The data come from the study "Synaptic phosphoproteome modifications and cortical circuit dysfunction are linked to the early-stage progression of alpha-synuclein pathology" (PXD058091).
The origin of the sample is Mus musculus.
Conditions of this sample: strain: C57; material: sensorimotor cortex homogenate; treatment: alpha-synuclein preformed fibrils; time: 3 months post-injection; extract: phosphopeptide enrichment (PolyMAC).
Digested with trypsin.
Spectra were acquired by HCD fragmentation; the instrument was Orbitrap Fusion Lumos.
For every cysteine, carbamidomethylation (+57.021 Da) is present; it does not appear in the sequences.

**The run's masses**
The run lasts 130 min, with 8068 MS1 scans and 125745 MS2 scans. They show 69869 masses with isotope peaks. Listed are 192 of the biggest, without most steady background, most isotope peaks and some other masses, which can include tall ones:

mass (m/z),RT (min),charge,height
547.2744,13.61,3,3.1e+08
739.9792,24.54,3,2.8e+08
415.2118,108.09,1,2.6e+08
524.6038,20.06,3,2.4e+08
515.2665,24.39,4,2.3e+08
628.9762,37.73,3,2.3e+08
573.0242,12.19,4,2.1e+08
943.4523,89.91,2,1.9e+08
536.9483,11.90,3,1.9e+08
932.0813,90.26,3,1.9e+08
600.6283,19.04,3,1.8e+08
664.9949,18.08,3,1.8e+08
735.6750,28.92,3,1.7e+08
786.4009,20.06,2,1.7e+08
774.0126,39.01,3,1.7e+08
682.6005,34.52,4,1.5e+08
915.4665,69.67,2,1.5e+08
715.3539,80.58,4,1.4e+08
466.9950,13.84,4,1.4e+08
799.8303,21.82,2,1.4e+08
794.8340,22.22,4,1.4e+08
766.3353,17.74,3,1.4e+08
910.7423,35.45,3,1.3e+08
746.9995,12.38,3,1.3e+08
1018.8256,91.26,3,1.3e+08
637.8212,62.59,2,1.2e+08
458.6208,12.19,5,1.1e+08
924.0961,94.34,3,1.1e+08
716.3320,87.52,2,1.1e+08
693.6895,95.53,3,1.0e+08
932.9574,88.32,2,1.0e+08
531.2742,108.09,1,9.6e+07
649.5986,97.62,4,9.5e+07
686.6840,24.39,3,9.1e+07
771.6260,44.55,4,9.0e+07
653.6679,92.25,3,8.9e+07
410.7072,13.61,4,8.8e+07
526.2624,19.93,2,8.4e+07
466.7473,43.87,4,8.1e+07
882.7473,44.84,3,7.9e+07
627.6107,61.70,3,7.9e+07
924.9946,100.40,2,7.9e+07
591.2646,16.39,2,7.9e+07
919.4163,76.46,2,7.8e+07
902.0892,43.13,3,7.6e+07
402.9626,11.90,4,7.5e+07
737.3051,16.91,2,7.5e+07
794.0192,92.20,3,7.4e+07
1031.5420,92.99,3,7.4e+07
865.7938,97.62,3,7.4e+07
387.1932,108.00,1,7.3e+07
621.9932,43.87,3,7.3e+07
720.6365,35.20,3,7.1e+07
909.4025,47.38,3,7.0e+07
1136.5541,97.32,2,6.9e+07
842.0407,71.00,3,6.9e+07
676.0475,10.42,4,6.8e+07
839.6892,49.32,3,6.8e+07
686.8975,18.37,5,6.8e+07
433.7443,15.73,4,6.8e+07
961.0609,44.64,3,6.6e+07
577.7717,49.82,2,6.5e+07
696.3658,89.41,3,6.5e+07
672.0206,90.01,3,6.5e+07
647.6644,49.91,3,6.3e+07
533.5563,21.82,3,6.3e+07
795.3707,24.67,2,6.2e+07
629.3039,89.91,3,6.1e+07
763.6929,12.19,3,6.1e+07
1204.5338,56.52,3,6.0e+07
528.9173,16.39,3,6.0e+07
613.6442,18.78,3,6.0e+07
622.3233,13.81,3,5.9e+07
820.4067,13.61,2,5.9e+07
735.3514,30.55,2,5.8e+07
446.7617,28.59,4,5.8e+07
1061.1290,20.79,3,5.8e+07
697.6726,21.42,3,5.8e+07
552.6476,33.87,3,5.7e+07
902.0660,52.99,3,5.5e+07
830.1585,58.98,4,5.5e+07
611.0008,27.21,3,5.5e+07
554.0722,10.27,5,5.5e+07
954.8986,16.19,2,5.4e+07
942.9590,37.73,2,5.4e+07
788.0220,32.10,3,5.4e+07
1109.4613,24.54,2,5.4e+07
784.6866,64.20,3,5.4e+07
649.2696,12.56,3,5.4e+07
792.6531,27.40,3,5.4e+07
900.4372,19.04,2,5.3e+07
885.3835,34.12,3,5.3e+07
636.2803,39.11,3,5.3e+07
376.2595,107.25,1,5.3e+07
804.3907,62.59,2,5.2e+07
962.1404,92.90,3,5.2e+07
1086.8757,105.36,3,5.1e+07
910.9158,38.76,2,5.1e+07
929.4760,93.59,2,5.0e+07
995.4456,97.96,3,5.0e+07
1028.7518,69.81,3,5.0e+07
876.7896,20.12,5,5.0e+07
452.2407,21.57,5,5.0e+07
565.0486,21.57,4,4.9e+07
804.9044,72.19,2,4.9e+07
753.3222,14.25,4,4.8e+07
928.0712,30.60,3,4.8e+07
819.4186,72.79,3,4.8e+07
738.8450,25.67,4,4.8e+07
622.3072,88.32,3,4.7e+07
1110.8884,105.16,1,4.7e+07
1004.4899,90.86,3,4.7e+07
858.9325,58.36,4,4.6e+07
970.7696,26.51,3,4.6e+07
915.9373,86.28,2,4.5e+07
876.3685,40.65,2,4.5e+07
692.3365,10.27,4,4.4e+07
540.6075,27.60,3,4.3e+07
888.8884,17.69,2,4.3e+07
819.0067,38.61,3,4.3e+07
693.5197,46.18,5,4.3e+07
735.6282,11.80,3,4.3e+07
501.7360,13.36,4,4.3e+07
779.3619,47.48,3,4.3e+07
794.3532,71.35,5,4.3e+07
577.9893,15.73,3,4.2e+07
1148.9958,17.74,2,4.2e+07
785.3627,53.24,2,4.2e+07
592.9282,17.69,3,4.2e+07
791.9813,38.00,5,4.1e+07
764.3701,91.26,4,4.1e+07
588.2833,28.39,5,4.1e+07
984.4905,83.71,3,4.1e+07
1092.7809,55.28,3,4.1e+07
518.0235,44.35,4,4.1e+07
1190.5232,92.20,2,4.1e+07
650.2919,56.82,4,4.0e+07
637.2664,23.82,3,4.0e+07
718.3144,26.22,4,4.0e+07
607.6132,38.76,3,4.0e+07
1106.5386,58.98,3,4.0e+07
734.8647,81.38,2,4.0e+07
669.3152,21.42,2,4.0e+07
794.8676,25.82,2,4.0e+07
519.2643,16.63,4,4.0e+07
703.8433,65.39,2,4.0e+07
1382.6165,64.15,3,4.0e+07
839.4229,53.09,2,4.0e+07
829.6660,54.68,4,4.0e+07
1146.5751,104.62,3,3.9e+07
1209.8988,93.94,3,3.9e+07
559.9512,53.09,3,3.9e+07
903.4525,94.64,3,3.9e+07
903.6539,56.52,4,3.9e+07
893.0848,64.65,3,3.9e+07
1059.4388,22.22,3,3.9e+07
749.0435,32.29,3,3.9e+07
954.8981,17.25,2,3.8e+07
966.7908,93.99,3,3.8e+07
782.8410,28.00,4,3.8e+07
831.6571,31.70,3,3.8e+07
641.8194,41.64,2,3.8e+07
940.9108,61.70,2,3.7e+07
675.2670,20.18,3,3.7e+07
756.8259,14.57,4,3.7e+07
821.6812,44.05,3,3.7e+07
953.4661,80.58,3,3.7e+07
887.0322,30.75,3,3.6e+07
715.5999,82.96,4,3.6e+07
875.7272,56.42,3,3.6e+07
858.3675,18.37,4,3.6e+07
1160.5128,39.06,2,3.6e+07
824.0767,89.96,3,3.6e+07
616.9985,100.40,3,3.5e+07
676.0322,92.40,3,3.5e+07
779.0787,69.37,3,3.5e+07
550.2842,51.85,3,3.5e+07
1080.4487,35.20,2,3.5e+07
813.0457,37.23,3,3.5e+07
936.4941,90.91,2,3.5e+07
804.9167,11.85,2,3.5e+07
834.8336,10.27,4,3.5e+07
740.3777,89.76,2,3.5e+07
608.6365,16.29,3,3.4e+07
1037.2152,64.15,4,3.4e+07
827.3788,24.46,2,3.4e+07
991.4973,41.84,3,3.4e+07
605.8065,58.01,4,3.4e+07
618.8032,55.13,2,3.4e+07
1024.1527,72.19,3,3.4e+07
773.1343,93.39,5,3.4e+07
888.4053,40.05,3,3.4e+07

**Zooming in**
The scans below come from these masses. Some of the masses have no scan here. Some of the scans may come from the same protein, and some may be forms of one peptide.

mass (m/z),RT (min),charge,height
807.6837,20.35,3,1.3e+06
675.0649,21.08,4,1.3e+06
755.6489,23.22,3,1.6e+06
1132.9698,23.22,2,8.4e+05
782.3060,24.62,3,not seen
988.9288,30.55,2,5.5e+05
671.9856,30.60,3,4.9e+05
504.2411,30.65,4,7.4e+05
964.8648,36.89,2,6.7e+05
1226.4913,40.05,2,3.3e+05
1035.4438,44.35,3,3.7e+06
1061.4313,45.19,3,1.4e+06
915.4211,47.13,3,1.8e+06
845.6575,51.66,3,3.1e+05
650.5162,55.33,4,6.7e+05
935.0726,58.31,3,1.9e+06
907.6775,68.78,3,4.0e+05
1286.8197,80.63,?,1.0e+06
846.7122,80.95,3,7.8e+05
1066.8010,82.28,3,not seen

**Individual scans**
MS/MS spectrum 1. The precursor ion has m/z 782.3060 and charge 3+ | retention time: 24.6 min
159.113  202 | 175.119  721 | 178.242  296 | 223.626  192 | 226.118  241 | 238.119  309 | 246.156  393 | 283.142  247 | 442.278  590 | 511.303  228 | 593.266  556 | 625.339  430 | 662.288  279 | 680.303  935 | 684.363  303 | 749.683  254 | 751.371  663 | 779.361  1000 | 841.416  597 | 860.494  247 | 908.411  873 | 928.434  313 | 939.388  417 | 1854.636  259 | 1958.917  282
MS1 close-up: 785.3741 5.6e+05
Top hit: RASYDSVEDS[Phospho]SESENS[Phospho]PVAR
Est. probability: 80%
Close rivals: RASYDSVEDSS[Phospho]ESENS[Phospho]PVAR, probability 20%
Protein: Protein piccolo (Pclo, Q9QYX7)
Fragment assignments under the best match: y1 = 175.119, y2 = 246.156, y4 = 442.278, y8 = 939.388, b5 = 593.266, b6 = 680.303, b7 = 779.361, b8 = 908.411, y5-H3PO4 = 511.303, y6-H3PO4 = 625.339, y8-H3PO4 = 841.416, b6-H2O = 662.288, a7 = 751.371

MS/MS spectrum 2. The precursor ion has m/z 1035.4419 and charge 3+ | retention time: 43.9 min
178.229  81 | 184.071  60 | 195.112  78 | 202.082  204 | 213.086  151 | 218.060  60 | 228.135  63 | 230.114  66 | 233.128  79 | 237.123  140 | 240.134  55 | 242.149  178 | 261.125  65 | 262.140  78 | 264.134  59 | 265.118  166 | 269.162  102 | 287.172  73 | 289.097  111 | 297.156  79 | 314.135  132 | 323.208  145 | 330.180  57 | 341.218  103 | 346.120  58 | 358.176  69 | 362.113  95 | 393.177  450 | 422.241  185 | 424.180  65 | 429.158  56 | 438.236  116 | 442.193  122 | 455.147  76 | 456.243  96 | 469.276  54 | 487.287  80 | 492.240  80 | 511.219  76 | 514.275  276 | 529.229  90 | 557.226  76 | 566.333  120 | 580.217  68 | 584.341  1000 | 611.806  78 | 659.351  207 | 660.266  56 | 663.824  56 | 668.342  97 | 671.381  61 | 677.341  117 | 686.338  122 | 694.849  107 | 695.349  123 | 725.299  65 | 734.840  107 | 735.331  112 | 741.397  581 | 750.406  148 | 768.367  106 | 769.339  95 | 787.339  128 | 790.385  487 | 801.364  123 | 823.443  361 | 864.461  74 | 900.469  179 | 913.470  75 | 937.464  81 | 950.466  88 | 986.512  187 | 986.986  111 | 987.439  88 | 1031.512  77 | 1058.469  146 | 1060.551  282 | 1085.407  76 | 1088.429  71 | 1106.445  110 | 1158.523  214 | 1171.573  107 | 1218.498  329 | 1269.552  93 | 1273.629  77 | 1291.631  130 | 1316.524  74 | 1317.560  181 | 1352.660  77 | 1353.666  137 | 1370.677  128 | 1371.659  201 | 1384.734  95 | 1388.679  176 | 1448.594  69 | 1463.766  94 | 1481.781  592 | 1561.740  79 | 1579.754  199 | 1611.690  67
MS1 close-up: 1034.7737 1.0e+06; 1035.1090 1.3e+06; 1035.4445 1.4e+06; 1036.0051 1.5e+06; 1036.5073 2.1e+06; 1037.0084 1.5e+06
Top hit: GGSLGCQTETDPDTQS[Phospho]PPYMGATSPPKDK via the M+2 peak
Est. probability: 80%
Close rivals: GGSLGCQTETDPDT[Phospho]QSPPYMGATSPPKDK via the M+2 peak, probability 5%; something unlisted, probability 15%
Protein: Protein piccolo (Pclo, Q9QYX7)
Fragment assignments under the best match: y2 = 262.140, y4 = 487.287, y5 = 584.341, y6 = 671.381, y9 = 900.469, y10 = 1031.512, y12 = 1291.631, y13 = 1388.679, y13^2 = 694.849, b3 = 202.082, b7 = 660.266, b11 = 1106.445, y4-H2O = 469.276, y5-H2O = 566.333, y12-H2O = 1273.629, y13-H2O = 1370.677, y13-NH3 = 1371.659, y13-NH3^2 = 686.338, y14-H2O^2 = 769.339, b3-H2O = 184.071, b4-H2O = 297.156, b11-H2O = 1088.429, internal GAT = 230.114, internal TDP = 314.135, internal PPK = 323.208, internal GCQ = 346.120, internal PPY = 358.176, internal S[Phospho]PP = 362.113, internal TDPD = 429.158, internal PPKD = 438.236, internal PDTQ = 442.193, y13^2 iso1 = 695.349

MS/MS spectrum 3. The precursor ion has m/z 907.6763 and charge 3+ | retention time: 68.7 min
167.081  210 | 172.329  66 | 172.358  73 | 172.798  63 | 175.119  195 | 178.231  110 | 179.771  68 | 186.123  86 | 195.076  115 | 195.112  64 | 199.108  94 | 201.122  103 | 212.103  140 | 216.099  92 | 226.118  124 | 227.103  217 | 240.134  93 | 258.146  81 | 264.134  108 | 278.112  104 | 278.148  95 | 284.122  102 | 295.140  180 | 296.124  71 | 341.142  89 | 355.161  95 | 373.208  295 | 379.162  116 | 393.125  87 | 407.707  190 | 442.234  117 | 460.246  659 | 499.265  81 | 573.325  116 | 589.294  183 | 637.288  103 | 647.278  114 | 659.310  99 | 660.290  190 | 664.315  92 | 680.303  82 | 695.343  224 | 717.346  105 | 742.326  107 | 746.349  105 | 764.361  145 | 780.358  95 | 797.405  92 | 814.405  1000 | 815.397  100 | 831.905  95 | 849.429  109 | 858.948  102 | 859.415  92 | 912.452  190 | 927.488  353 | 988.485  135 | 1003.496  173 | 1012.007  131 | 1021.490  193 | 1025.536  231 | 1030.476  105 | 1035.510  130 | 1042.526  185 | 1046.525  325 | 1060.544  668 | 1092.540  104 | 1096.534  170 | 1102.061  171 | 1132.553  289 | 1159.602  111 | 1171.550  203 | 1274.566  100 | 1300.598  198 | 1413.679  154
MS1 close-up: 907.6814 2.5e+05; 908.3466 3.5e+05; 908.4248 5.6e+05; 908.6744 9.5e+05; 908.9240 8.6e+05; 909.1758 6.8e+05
Top hit: S[Phospho]SCSEYS[Phospho]PSIESDPEGFEISPEK
Est. probability: 15%
Close rivals: SSCSEYS[Phospho]PSIES[Phospho]DPEGFEISPEK, probability 15%; SSCS[Phospho]EYS[Phospho]PSIESDPEGFEISPEK, probability 10%; SS[Phospho]CSEYS[Phospho]PSIESDPEGFEISPEK, probability 5%; something unlisted, probability 55%
Protein: Protein piccolo (Pclo, Q9QYX7), if the peptide is right
Fragment assignments under the best match: y3 = 373.208, y4 = 460.246, y5 = 573.325, y7 = 849.429, y9 = 1035.510, y10 = 1132.553, y2-H2O = 258.146, y4-H2O = 442.234, y14-NH3^2 = 780.358

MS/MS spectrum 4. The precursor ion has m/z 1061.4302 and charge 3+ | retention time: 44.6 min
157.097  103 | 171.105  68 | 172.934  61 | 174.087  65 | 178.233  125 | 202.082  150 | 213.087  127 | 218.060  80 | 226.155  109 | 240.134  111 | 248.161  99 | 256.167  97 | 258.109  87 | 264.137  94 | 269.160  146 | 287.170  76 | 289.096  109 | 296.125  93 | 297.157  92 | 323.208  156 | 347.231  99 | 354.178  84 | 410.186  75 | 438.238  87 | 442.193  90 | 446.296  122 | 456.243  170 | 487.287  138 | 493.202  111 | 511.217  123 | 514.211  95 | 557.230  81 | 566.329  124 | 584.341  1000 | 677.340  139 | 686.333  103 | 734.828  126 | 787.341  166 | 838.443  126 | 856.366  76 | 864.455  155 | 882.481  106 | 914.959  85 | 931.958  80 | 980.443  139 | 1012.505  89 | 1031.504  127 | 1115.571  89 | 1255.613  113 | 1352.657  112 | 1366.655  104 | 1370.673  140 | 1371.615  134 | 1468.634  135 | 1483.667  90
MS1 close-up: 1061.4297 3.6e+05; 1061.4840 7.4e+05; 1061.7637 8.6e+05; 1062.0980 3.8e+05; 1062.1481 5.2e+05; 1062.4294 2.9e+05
Top hit: GGSLGCQTETDPDTQS[Phospho]PPYMGATS[Phospho]PPKDK
Est. probability: 35%
Close rivals: GGSLGCQTET[Phospho]DPDTQSPPYMGATS[Phospho]PPKDK, probability 5%; GGSLGCQTETDPDT[Phospho]QSPPYMGATS[Phospho]PPKDK, probability 5%; GGSLGCQT[Phospho]ETDPDTQSPPYMGATS[Phospho]PPKDK, probability 5%; something unlisted, probability 50%
Protein: Protein piccolo (Pclo, Q9QYX7), if the peptide is right
Fragment assignments under the best match: y4 = 487.287, y5 = 584.341, y9 = 980.443, y12 = 1371.615, y13^2 = 734.828, b3 = 202.082, y5-H2O = 566.329, y13-H3PO4 = 1370.673, b4-H2O = 297.157, b5-H2O = 354.178, b6-H2O = 514.211, a3 = 174.087, internal PPK = 323.208, internal PDTQ = 442.193

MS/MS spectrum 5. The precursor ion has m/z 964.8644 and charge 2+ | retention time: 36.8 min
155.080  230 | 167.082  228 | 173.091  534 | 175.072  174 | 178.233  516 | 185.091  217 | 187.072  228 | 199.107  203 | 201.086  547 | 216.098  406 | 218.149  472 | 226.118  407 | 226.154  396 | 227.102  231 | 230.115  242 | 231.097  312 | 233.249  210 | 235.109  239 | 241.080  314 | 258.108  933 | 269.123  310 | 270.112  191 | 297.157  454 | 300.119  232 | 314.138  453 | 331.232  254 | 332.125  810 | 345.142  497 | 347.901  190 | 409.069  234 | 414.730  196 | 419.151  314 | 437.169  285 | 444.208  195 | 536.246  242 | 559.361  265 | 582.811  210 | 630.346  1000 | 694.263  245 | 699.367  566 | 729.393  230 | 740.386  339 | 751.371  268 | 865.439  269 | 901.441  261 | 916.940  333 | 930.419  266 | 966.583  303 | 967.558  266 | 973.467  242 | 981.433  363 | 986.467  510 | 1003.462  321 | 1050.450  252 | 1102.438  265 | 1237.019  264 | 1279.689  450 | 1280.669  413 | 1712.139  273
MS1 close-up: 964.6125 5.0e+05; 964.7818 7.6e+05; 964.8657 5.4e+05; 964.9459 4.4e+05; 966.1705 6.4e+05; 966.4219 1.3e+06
Top hit: DSFSQESS[Phospho]PSS[Phospho]PSDLAK
Est. probability: 85%
Close rivals: DSFSQES[Phospho]SPSS[Phospho]PSDLAK, probability 5%
Protein: Protein piccolo (Pclo, Q9QYX7)
Fragment assignments under the best match: y2 = 218.149, y3 = 331.232, y6 = 630.346, y9 = 981.433, b4 = 437.169, b6 = 694.263, y7-H3PO4 = 699.367, y10-H3PO4 = 1050.450, b3-H2O = 332.125, b4-H2O = 419.151, a2 = 175.072, internal PSD = 300.119, internal SQE = 345.142

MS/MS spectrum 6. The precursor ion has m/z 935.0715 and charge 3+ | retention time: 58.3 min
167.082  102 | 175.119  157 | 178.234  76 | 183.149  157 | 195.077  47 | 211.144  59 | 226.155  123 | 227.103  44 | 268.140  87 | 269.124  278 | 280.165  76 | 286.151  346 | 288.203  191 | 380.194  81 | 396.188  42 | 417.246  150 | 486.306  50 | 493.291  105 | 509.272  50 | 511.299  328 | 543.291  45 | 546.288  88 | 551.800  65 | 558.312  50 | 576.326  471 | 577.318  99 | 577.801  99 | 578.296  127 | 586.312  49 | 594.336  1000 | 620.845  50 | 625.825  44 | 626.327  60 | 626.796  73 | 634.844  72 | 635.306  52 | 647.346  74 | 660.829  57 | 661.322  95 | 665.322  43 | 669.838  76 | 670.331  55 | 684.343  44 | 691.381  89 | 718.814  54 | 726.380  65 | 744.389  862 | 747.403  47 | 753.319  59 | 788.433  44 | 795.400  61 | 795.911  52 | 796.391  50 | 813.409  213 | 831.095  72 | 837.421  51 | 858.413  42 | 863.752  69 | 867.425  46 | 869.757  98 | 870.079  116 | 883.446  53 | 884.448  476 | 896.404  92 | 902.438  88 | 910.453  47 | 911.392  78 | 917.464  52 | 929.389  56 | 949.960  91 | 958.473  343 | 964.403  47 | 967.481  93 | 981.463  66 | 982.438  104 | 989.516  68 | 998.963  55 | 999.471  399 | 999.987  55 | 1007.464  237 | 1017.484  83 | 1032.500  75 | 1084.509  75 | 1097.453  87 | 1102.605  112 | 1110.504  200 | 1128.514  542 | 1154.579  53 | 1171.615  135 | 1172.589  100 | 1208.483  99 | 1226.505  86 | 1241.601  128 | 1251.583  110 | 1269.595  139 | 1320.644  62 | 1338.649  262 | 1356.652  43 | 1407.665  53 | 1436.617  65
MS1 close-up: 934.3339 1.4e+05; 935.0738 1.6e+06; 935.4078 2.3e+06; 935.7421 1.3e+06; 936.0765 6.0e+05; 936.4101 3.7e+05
Top hit: ERPKT[Phospho]PPSNLS[Phospho]PIEDAS[Phospho]PTEELR
Est. probability: 95%
Protein: Protein piccolo (Pclo, Q9QYX7)
Fragment assignments: y1 = 175.119, y2 = 288.203, y3 = 417.246, y4 = 546.288, y5 = 647.346, y6 = 744.389, y7 = 911.392, y8 = 982.438, y9 = 1097.453, y10 = 1226.505, y12 = 1436.617, y12^2 = 718.814, b2 = 286.151, b4 = 511.299, y6-H2O = 726.380, y7-H3PO4 = 813.409, y8-H3PO4 = 884.448, y8-H2O = 964.403, y9-H3PO4 = 999.471, y10-H3PO4 = 1128.514, y10-H2O = 1208.483, y11-H3PO4 = 1241.601, y12-H3PO4 = 1338.649, y12-H3PO4^2 = 669.838, y13-H3PO4^2 = 753.319, y18-H3PO4^2 = 1007.464, b2-H2O = 268.140, b2-NH3 = 269.124, b4-H2O = 493.291, b5-H3PO4 = 594.336, b6-H3PO4 = 691.381, b7-H3PO4 = 788.433, b9-H3PO4 = 989.516, b10-H3PO4 = 1102.605, b10-H3PO4^2 = 551.800, b11-H3PO4 = 1269.595, b11-H3PO4^2 = 635.306, p-NH3^3 = 929.389, internal PI-CO = 183.149, internal PI = 211.144, internal PK = 226.155, internal PPSN = 396.188, internal PPSNL = 509.272

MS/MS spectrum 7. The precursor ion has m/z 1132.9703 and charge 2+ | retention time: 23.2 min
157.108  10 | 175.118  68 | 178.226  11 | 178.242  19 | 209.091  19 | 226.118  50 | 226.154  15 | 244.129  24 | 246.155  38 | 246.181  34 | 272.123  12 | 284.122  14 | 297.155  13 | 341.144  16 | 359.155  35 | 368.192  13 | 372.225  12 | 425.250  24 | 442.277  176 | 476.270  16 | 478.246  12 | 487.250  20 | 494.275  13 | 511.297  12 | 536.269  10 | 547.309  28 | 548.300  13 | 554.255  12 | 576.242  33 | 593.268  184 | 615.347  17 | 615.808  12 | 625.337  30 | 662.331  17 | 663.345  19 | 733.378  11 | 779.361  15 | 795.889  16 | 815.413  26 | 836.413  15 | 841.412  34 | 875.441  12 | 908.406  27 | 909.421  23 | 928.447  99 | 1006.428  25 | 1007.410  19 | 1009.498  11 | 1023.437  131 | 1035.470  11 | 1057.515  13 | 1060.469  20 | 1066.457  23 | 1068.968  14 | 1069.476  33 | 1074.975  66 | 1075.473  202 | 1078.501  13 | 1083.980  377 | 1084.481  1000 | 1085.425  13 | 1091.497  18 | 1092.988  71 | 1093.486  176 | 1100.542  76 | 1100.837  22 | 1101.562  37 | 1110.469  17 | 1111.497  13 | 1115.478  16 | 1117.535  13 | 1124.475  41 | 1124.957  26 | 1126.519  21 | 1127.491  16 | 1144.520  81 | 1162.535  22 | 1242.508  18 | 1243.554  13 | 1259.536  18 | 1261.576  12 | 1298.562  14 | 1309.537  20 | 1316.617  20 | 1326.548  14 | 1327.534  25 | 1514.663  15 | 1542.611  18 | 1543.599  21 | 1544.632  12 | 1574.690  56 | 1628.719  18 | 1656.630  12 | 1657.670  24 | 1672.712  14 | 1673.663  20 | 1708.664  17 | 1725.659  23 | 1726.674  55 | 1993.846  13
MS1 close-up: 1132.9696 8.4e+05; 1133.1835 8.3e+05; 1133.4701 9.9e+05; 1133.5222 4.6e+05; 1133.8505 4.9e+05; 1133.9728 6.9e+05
Top hit: RASYDSVEDSSESENS[Phospho]PVAR
Est. probability: 98%
Protein: Protein piccolo (Pclo, Q9QYX7)
Fragment assignments: y1 = 175.118, y2 = 246.155, y4 = 442.277, y11 = 1242.508, b4 = 478.246, b5 = 593.268, b7 = 779.361, b8 = 908.406, b9 = 1023.437, b10 = 1110.469, b12 = 1326.548, b14 = 1542.611, b15 = 1656.630, y1-H2O = 157.108, y4-NH3 = 425.250, y5-H3PO4 = 511.297, y6-H3PO4 = 625.337, y8-H3PO4 = 841.412, y11-H3PO4 = 1144.520, y12-H3PO4 = 1259.536, y15-H3PO4 = 1574.690, b5-NH3 = 576.242, b9-NH3 = 1006.428, b12-NH3 = 1309.537, b16-H3PO4 = 1725.659, p-H3PO4^2 = 1083.980, p-NH3^2 = 1124.475

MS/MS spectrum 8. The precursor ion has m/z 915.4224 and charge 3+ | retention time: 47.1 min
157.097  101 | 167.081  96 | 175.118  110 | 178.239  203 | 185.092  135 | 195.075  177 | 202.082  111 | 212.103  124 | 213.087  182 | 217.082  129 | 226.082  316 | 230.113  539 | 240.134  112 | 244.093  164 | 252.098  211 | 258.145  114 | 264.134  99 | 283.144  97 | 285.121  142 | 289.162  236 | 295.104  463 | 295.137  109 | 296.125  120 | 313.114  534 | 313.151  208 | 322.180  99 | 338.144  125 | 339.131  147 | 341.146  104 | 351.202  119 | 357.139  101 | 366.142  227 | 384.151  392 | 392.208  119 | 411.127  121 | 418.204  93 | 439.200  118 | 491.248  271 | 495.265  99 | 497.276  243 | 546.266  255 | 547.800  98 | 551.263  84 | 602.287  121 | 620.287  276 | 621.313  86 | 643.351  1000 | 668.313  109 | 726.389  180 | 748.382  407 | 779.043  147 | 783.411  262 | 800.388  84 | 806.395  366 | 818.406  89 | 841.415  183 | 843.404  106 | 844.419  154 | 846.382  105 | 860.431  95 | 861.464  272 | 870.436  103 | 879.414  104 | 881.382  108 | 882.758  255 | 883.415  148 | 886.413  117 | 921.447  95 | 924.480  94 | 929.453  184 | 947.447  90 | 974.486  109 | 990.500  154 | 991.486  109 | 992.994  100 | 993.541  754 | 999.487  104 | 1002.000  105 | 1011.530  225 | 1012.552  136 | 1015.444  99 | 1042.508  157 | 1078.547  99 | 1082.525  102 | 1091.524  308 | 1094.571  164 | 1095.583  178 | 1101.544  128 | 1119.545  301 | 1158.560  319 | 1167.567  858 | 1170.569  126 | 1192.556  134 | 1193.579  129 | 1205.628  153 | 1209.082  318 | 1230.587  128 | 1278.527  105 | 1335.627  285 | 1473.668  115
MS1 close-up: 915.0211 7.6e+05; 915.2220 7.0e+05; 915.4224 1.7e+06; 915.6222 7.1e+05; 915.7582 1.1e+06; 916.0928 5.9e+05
Top hit: TQT[Phospho]PSETRDISISEEEIKESQEK
Est. probability: 85%
Close rivals: something unlisted, probability 15%
Protein: Protein piccolo (Pclo, Q9QYX7)
Fragment assignments: y4 = 491.248, y5 = 620.287, y6 = 748.382, y7 = 861.464, y8 = 990.500, y9 = 1119.545, y11 = 1335.627, y11^2 = 668.313, y20^2 = 1167.567, b2 = 230.113, b3 = 411.127, y2-H2O = 258.145, y9-H2O = 1101.544, y10-H2O = 1230.587, y17-H2O^2 = 1002.000, y20-H2O^2 = 1158.560, y21-H3PO4^2 = 1209.082, b2-H2O = 212.103, b2-NH3 = 213.087, b3-H3PO4 = 313.151, b8-H3PO4 = 883.415, b11-H2O = 1278.527, p-H3PO4^3 = 882.758

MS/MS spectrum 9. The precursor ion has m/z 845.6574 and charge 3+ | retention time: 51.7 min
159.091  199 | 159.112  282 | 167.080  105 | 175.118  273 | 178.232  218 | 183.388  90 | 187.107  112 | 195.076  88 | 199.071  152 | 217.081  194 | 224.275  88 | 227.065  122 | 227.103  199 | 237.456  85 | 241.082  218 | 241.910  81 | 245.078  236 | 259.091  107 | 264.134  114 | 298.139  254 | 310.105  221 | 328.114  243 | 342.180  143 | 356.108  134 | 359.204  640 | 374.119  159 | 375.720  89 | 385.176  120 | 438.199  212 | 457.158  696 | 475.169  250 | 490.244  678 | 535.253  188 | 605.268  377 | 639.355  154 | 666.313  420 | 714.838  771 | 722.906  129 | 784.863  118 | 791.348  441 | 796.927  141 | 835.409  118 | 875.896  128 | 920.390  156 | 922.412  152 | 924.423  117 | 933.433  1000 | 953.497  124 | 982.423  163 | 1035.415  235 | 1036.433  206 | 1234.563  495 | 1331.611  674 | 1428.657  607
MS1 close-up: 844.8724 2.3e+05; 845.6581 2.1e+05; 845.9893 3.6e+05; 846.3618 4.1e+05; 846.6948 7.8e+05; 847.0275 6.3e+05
Top hit: SVDTS[Phospho]VQTDDEDQDEWDMPSR
Est. probability: 35%
Close rivals: SVDT[Phospho]SVQTDDEDQDEWDMPSR, probability 30%; SVDTSVQT[Phospho]DDEDQDEWDMPSR, probability 15%; S[Phospho]VDTSVQTDDEDQDEWDMPSR, probability 5%
Protein: Protein piccolo (Pclo, Q9QYX7)
Fragment assignments under the best match: y1 = 175.118, y3 = 359.204, y4 = 490.244, y5 = 605.268, y6 = 791.348, y7 = 920.390, y8 = 1035.415, b2 = 187.107, y3-NH3 = 342.180, a2 = 159.112, imm W = 159.091

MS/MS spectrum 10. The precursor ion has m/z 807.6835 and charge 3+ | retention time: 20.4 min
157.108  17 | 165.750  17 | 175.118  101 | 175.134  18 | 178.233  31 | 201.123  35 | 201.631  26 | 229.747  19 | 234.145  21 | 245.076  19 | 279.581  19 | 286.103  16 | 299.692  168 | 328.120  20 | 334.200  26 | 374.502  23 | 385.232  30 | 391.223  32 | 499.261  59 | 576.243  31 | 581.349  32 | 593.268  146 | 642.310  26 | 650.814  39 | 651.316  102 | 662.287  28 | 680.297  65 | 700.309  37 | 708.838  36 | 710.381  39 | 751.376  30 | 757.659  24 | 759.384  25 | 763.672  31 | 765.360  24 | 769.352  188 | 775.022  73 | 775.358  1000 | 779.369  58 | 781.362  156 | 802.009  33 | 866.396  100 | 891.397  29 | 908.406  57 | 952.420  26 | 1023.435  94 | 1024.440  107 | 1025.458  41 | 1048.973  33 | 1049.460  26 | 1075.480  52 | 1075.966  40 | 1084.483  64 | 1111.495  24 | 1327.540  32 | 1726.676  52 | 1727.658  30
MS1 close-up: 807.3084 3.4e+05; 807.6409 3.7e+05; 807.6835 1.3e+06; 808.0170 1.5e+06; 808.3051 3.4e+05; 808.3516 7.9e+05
Against scan 7, the neutral mass is about 156.10 Da heavier. The peaks in common include that scan's b5, b7, b8, b9 and y1.
Top hit: RASYDSVEDSSESENS[Phospho]PVARR
Est. probability: 98%
Protein: Protein piccolo (Pclo, Q9QYX7)
Fragment assignments: y1 = 175.118, y3^2 = 201.631, y5^2 = 299.692, b5 = 593.268, b6 = 680.297, b7 = 779.369, b8 = 908.406, b9 = 1023.435, y1-H2O = 157.108, y3-NH3 = 385.232, y5-NH3 = 581.349, y6-H3PO4^2 = 334.200, y7-H3PO4^2 = 391.223, y9-H3PO4^2 = 499.261, y12-H3PO4^2 = 650.814, b5-NH3 = 576.243, b6-H2O = 662.287, a7 = 751.376, p-H3PO4^3 = 775.022, p-NH3^3 = 802.009, b9 iso1 = 1024.440

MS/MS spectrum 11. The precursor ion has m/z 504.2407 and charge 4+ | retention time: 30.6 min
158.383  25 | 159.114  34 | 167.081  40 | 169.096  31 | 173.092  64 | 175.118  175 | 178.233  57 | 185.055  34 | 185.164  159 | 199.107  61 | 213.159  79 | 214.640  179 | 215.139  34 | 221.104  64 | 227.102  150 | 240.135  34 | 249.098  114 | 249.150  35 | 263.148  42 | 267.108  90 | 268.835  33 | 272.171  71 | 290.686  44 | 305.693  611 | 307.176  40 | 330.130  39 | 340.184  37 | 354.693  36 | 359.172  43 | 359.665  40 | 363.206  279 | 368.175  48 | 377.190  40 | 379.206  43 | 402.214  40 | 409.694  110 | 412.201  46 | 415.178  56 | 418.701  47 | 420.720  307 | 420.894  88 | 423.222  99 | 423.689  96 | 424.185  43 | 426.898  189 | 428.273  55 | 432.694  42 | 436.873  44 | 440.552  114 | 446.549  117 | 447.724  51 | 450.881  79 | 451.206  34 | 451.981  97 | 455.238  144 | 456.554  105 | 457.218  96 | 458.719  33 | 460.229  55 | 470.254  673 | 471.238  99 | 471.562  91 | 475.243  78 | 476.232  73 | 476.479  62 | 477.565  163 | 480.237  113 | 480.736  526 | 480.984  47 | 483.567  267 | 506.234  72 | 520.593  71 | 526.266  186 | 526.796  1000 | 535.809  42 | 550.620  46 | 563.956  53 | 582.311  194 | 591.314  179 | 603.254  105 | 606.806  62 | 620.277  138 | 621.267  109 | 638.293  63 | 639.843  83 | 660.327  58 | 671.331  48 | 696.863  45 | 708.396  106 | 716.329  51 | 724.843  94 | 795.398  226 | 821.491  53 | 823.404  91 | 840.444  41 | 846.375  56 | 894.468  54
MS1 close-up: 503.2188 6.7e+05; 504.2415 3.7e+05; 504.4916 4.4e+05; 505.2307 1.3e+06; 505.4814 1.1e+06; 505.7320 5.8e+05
Top hit: EHKENPELVDDLS[Phospho]PRR
Est. probability: 99%
Protein: Protein piccolo (Pclo, Q9QYX7)
Fragment assignments: y1 = 175.118, y3 = 428.273, y3^2 = 214.640, y6^2 = 412.201, b2 = 267.108, b5 = 638.293, b6^2 = 368.175, b7^2 = 432.694, y4-H3PO4^2 = 249.150, y5-H3PO4^2 = 305.693, y6-H3PO4^2 = 363.206, y7-H3PO4 = 840.444, y7-H3PO4^2 = 420.720, y8-H3PO4^2 = 470.254, y9-H3PO4^2 = 526.796, y10-H3PO4^2 = 591.314, y11-H3PO4^2 = 639.843, y12-H3PO4^2 = 696.863, b2-H2O = 249.098, b3-H2O = 377.190, b4-H2O = 506.234, b5-H2O = 620.277, b5-NH3 = 621.267, b6-H2O^2 = 359.172, b6-NH3^2 = 359.665, b7-H2O = 846.375, b7-H2O^2 = 423.689, b7-NH3^2 = 424.185, b8-H2O^2 = 480.237, internal LV-CO = 185.164, internal PE-CO = 199.107, internal LV = 213.159, internal PE = 227.102, internal VDD = 330.130, internal PEL = 340.184

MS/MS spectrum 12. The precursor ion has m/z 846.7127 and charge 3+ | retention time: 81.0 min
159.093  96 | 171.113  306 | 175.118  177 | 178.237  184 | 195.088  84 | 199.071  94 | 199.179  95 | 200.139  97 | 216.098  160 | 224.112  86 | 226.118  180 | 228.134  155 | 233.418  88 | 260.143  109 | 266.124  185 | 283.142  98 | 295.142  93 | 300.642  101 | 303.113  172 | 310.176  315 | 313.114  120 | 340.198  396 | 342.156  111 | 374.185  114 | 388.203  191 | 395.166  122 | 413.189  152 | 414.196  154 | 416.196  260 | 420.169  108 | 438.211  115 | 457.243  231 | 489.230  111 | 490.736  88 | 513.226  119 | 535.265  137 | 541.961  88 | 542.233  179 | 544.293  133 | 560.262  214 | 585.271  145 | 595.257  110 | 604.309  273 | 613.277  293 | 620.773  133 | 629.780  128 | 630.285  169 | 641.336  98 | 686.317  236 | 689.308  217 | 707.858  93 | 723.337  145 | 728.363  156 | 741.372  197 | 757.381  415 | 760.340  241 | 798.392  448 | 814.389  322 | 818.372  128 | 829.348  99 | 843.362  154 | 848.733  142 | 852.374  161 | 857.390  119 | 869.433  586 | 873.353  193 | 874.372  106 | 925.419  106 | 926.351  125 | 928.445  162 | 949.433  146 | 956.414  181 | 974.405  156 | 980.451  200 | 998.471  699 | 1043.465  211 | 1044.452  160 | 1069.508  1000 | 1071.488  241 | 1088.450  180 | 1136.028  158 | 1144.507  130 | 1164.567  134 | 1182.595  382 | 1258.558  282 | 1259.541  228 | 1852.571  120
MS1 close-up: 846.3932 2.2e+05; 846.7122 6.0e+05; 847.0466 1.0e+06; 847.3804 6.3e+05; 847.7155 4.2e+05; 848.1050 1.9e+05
Top hit: GIGGMKPSMS[Phospho]DTNLAEAGHFFYK
Est. probability: 65%
Close rivals: GIGGMKPS[Phospho]MSDTNLAEAGHFFYK, probability 25%; GIGGMKPSMSDT[Phospho]NLAEAGHFFYK, probability 5%
Protein: Protein piccolo (Pclo, Q9QYX7)
Fragment assignments under the best match: y2 = 310.176, y3 = 457.243, y4 = 604.309, y5 = 741.372, y6 = 798.392, y7 = 869.433, y8 = 998.471, y9 = 1069.508, y9^2 = 535.265, y10 = 1182.595, b2 = 171.113, b3 = 228.134, b5 = 416.196, b6 = 544.293, b7 = 641.336, y8-H2O = 980.451, y8-H2O^2 = 490.736, y10-H2O = 1164.567, b10-H3PO4 = 928.445, b11-H3PO4 = 1043.465, b12-H3PO4 = 1144.507, b13-H3PO4 = 1258.558, b13-H3PO4^2 = 629.780, b14-H3PO4^2 = 686.317, a3 = 200.139, a5 = 388.203, internal GH = 195.088, internal TN = 216.098, internal MK = 260.143, internal AGH = 266.124, internal FF = 295.142, internal GHF = 342.156, internal GGMK = 374.185, internal EAGH = 395.166, internal AGHF = 413.189, b13-H3PO4^2 iso1 = 630.285

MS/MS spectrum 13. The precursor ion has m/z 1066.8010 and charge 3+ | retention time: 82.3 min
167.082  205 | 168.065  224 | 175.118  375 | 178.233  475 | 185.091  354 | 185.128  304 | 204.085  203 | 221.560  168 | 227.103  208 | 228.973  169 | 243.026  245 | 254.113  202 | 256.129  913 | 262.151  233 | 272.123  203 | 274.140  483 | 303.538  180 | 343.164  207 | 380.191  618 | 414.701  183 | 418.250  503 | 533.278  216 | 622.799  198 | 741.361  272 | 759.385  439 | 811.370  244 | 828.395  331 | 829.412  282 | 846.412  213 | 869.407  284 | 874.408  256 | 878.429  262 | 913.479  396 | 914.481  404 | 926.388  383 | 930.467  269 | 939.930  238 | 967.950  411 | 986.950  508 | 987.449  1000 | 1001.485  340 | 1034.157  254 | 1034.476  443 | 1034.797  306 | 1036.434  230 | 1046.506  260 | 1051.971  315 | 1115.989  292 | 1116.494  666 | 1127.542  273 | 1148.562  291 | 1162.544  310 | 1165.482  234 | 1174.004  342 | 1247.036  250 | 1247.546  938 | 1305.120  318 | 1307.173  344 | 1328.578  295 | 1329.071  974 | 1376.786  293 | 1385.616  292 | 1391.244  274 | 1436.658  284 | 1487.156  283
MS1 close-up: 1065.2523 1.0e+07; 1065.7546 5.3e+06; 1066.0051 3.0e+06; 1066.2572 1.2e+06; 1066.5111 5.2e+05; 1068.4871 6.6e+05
Top hit: KTTLYFDEEPELEMESLTDS[Phospho]PEDRSR via the M+1 peak
Est. probability: 90%
Protein: Protein piccolo (Pclo, Q9QYX7)
Fragment assignments: y1 = 175.118, y2 = 262.151, y3 = 418.250, y4 = 533.278, y6 = 759.385, y6^2 = 380.191, y7 = 926.388, b9 = 1127.542, y6-H2O = 741.361, y7-H3PO4 = 828.395, y7-H3PO4^2 = 414.701, y11-H3PO4^2 = 622.799, y17-H3PO4^2 = 986.950, y19-H3PO4^2 = 1115.989, y21-H3PO4^2 = 1247.036, y22-H3PO4^2 = 1328.578, y17-H3PO4^2 iso1 = 987.449, y19-H3PO4^2 iso1 = 1116.494, y21-H3PO4^2 iso1 = 1247.546, y22-H3PO4^2 iso1 = 1329.071

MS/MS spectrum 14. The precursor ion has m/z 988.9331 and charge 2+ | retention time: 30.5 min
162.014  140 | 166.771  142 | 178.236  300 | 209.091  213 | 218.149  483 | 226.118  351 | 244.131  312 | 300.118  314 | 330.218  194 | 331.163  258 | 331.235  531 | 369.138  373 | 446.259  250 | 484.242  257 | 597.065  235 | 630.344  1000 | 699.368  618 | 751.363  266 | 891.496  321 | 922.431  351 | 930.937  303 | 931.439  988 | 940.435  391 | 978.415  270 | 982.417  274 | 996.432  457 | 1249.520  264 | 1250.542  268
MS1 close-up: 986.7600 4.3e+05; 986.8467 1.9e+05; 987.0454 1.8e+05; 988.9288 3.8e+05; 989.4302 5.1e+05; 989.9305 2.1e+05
Compared with scan 5, the neutral mass is about 48.14 Da heavier. The peaks in common include that scan's y2, y3 and y6.
Top hit: KDSFSQESSPSS[Phospho]PSDLAK
Est. probability: 75%
Close rivals: KDSFSQESSPS[Phospho]SPSDLAK, probability 15%; something unlisted, probability 10%
Protein: Protein piccolo (Pclo, Q9QYX7)
Fragment assignments under the best match: y2 = 218.149, y3 = 331.235, y4 = 446.259, y6 = 630.344, b2 = 244.131, b3 = 331.163, b9 = 996.432, y7-H3PO4 = 699.368, b2-H2O = 226.118, b9-H2O = 978.415, b12-H3PO4 = 1249.520, internal PSD = 300.118, internal PSDLA = 484.242

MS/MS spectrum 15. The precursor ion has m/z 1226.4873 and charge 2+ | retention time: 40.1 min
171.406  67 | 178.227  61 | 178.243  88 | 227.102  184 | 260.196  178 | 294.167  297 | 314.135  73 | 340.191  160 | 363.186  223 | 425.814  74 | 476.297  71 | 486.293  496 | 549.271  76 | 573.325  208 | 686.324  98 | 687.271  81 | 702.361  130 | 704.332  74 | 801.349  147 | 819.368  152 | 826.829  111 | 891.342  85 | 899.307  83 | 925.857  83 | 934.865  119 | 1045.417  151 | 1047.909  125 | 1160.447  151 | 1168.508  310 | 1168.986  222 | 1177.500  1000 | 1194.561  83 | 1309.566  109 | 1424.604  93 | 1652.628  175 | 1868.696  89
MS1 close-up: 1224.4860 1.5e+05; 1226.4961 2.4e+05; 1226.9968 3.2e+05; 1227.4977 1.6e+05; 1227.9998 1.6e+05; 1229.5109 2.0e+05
Top hit: RHS[Phospho]WHDEDDETFDESPELK
Est. probability: 99%
Protein: Protein piccolo (Pclo, Q9QYX7)
Fragment assignments: y2 = 260.196, y4 = 486.293, y5 = 573.325, y6 = 702.361, y10 = 1194.561, y11 = 1309.566, y12 = 1424.604, b2 = 294.167, b3-H3PO4 = 363.186, b4-H3PO4 = 549.271, b5-H3PO4 = 686.324, b6-H3PO4 = 801.349, b8-H3PO4 = 1045.417, b9-H3PO4 = 1160.447, b13-H3PO4 = 1652.628, b13-H3PO4^2 = 826.829, b14-H3PO4^2 = 891.342, b15-H3PO4 = 1868.696, b15-H3PO4^2 = 934.865, b17-H3PO4^2 = 1047.909, p-H3PO4^2 = 1177.500, internal PE = 227.102, internal ESP = 314.135

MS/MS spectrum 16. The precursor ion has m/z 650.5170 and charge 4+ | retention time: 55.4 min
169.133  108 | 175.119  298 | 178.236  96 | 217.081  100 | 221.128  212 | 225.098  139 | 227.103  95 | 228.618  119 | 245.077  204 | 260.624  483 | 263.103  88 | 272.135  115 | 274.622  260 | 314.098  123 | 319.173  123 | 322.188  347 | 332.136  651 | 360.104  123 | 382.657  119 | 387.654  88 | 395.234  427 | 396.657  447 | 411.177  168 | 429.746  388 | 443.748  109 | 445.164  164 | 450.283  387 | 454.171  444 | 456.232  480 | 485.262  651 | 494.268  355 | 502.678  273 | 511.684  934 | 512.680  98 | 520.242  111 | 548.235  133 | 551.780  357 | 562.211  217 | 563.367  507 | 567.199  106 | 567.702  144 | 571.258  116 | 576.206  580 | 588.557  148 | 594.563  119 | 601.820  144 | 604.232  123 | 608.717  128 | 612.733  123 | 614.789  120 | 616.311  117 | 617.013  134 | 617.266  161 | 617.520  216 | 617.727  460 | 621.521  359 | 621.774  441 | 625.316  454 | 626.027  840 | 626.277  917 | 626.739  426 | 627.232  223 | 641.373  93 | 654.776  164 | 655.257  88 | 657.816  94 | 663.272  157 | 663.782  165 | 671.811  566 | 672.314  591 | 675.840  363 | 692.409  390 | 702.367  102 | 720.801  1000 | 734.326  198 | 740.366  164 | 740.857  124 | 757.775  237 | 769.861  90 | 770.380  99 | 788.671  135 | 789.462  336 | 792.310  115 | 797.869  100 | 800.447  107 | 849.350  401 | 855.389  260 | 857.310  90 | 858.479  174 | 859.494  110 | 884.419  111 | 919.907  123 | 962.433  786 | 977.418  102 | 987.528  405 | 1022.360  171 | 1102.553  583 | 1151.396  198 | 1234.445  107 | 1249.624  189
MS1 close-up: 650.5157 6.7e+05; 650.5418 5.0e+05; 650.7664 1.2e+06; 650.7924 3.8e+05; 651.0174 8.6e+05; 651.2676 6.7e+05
Top hit: HSWHDEDDETFDES[Phospho]PELKFR
Est. probability: 99%
Protein: Protein piccolo (Pclo, Q9QYX7)
Fragment assignments: y1 = 175.119, y2 = 322.188, y3 = 450.283, y4 = 563.367, y5 = 692.409, y6 = 789.462, y6^2 = 395.234, b2 = 225.098, b3 = 411.177, b4 = 548.235, b4^2 = 274.622, b5^2 = 332.136, b6 = 792.310, b6^2 = 396.657, b7^2 = 454.171, b8 = 1022.360, b8^2 = 511.684, b9 = 1151.396, b9^2 = 576.206, b12^2 = 757.775, y7-H3PO4 = 858.479, y7-H3PO4^2 = 429.746, y8-H3PO4 = 987.528, y8-H3PO4^2 = 494.268, y9-H3PO4 = 1102.553, y9-H3PO4^2 = 551.780, y10-H3PO4 = 1249.624, y10-H3PO4^2 = 625.316, y11-H3PO4^2 = 675.840, y12-H3PO4^2 = 740.366, y13-H3PO4^2 = 797.869, y14-H3PO4^2 = 855.389, y15-H3PO4^2 = 919.907, y16-H3PO4^2 = 977.418, b6-H2O^2 = 387.654, b7-H2O^2 = 445.164, b8-H2O^2 = 502.678, b9-H2O^2 = 567.199, b10-H2O = 1234.445, b10-H2O^2 = 617.727, a4 = 520.242, p-H3PO4^4 = 626.027, internal DE-CO = 217.081, internal PE = 227.103, internal DE = 245.077, internal FD = 263.103, internal DED = 360.104, b9-H2O^2 iso1 = 567.702, p-H3PO4^4 iso1 = 626.277

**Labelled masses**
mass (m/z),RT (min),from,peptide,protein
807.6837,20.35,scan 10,RASYDSVEDSSESENS[Phospho]PVARR,Pclo
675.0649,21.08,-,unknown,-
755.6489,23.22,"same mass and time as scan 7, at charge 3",RASYDSVEDSSESENS[Phospho]PVAR,Pclo
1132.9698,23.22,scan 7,RASYDSVEDSSESENS[Phospho]PVAR,Pclo
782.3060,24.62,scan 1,RASYDSVEDS[Phospho]SESENS[Phospho]PVAR (site uncertain),Pclo
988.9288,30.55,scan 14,KDSFSQESSPSS[Phospho]PSDLAK (site uncertain),Pclo
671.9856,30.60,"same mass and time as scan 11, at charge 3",EHKENPELVDDLS[Phospho]PRR,Pclo
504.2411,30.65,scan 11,EHKENPELVDDLS[Phospho]PRR,Pclo
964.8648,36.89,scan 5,DSFSQESS[Phospho]PSS[Phospho]PSDLAK (site uncertain),Pclo
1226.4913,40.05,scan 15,RHS[Phospho]WHDEDDETFDESPELK,Pclo
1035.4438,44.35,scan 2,GGSLGCQTETDPDTQS[Phospho]PPYMGATSPPKDK via the M+2 peak (site uncertain),Pclo
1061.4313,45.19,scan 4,GGSLGCQTETDPDTQS[Phospho]PPYMGATS[Phospho]PPKDK (only a guess),"Pclo, if the peptide is right"
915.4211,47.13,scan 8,TQT[Phospho]PSETRDISISEEEIKESQEK,Pclo
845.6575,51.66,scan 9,SVDTS[Phospho]VQTDDEDQDEWDMPSR (site uncertain),Pclo
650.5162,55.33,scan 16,HSWHDEDDETFDES[Phospho]PELKFR,Pclo
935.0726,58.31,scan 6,ERPKT[Phospho]PPSNLS[Phospho]PIEDAS[Phospho]PTEELR,Pclo
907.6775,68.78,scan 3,S[Phospho]SCSEYS[Phospho]PSIESDPEGFEISPEK (only a guess),"Pclo, if the peptide is right"
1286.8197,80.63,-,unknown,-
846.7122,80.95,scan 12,GIGGMKPSMS[Phospho]DTNLAEAGHFFYK (site uncertain),Pclo
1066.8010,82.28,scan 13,KTTLYFDEEPELEMESLTDS[Phospho]PEDRSR via the M+1 peak,Pclo

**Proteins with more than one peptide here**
- Scans 1, 2, 5, 6, 7, 8, 9, 10, 11, 12, 13, 14, 15 and 16: 13 peptides of Protein piccolo (Pclo, Q9QYX7). These scans cover residues 1330-1347, 1388-1410, 1427-1462, 1561-1581, 1623-1648, 1756-1778, 2915-2937, 3396-3416 and 3491-3519 of its 5068 residues. Scans 3 and 4 may belong here too.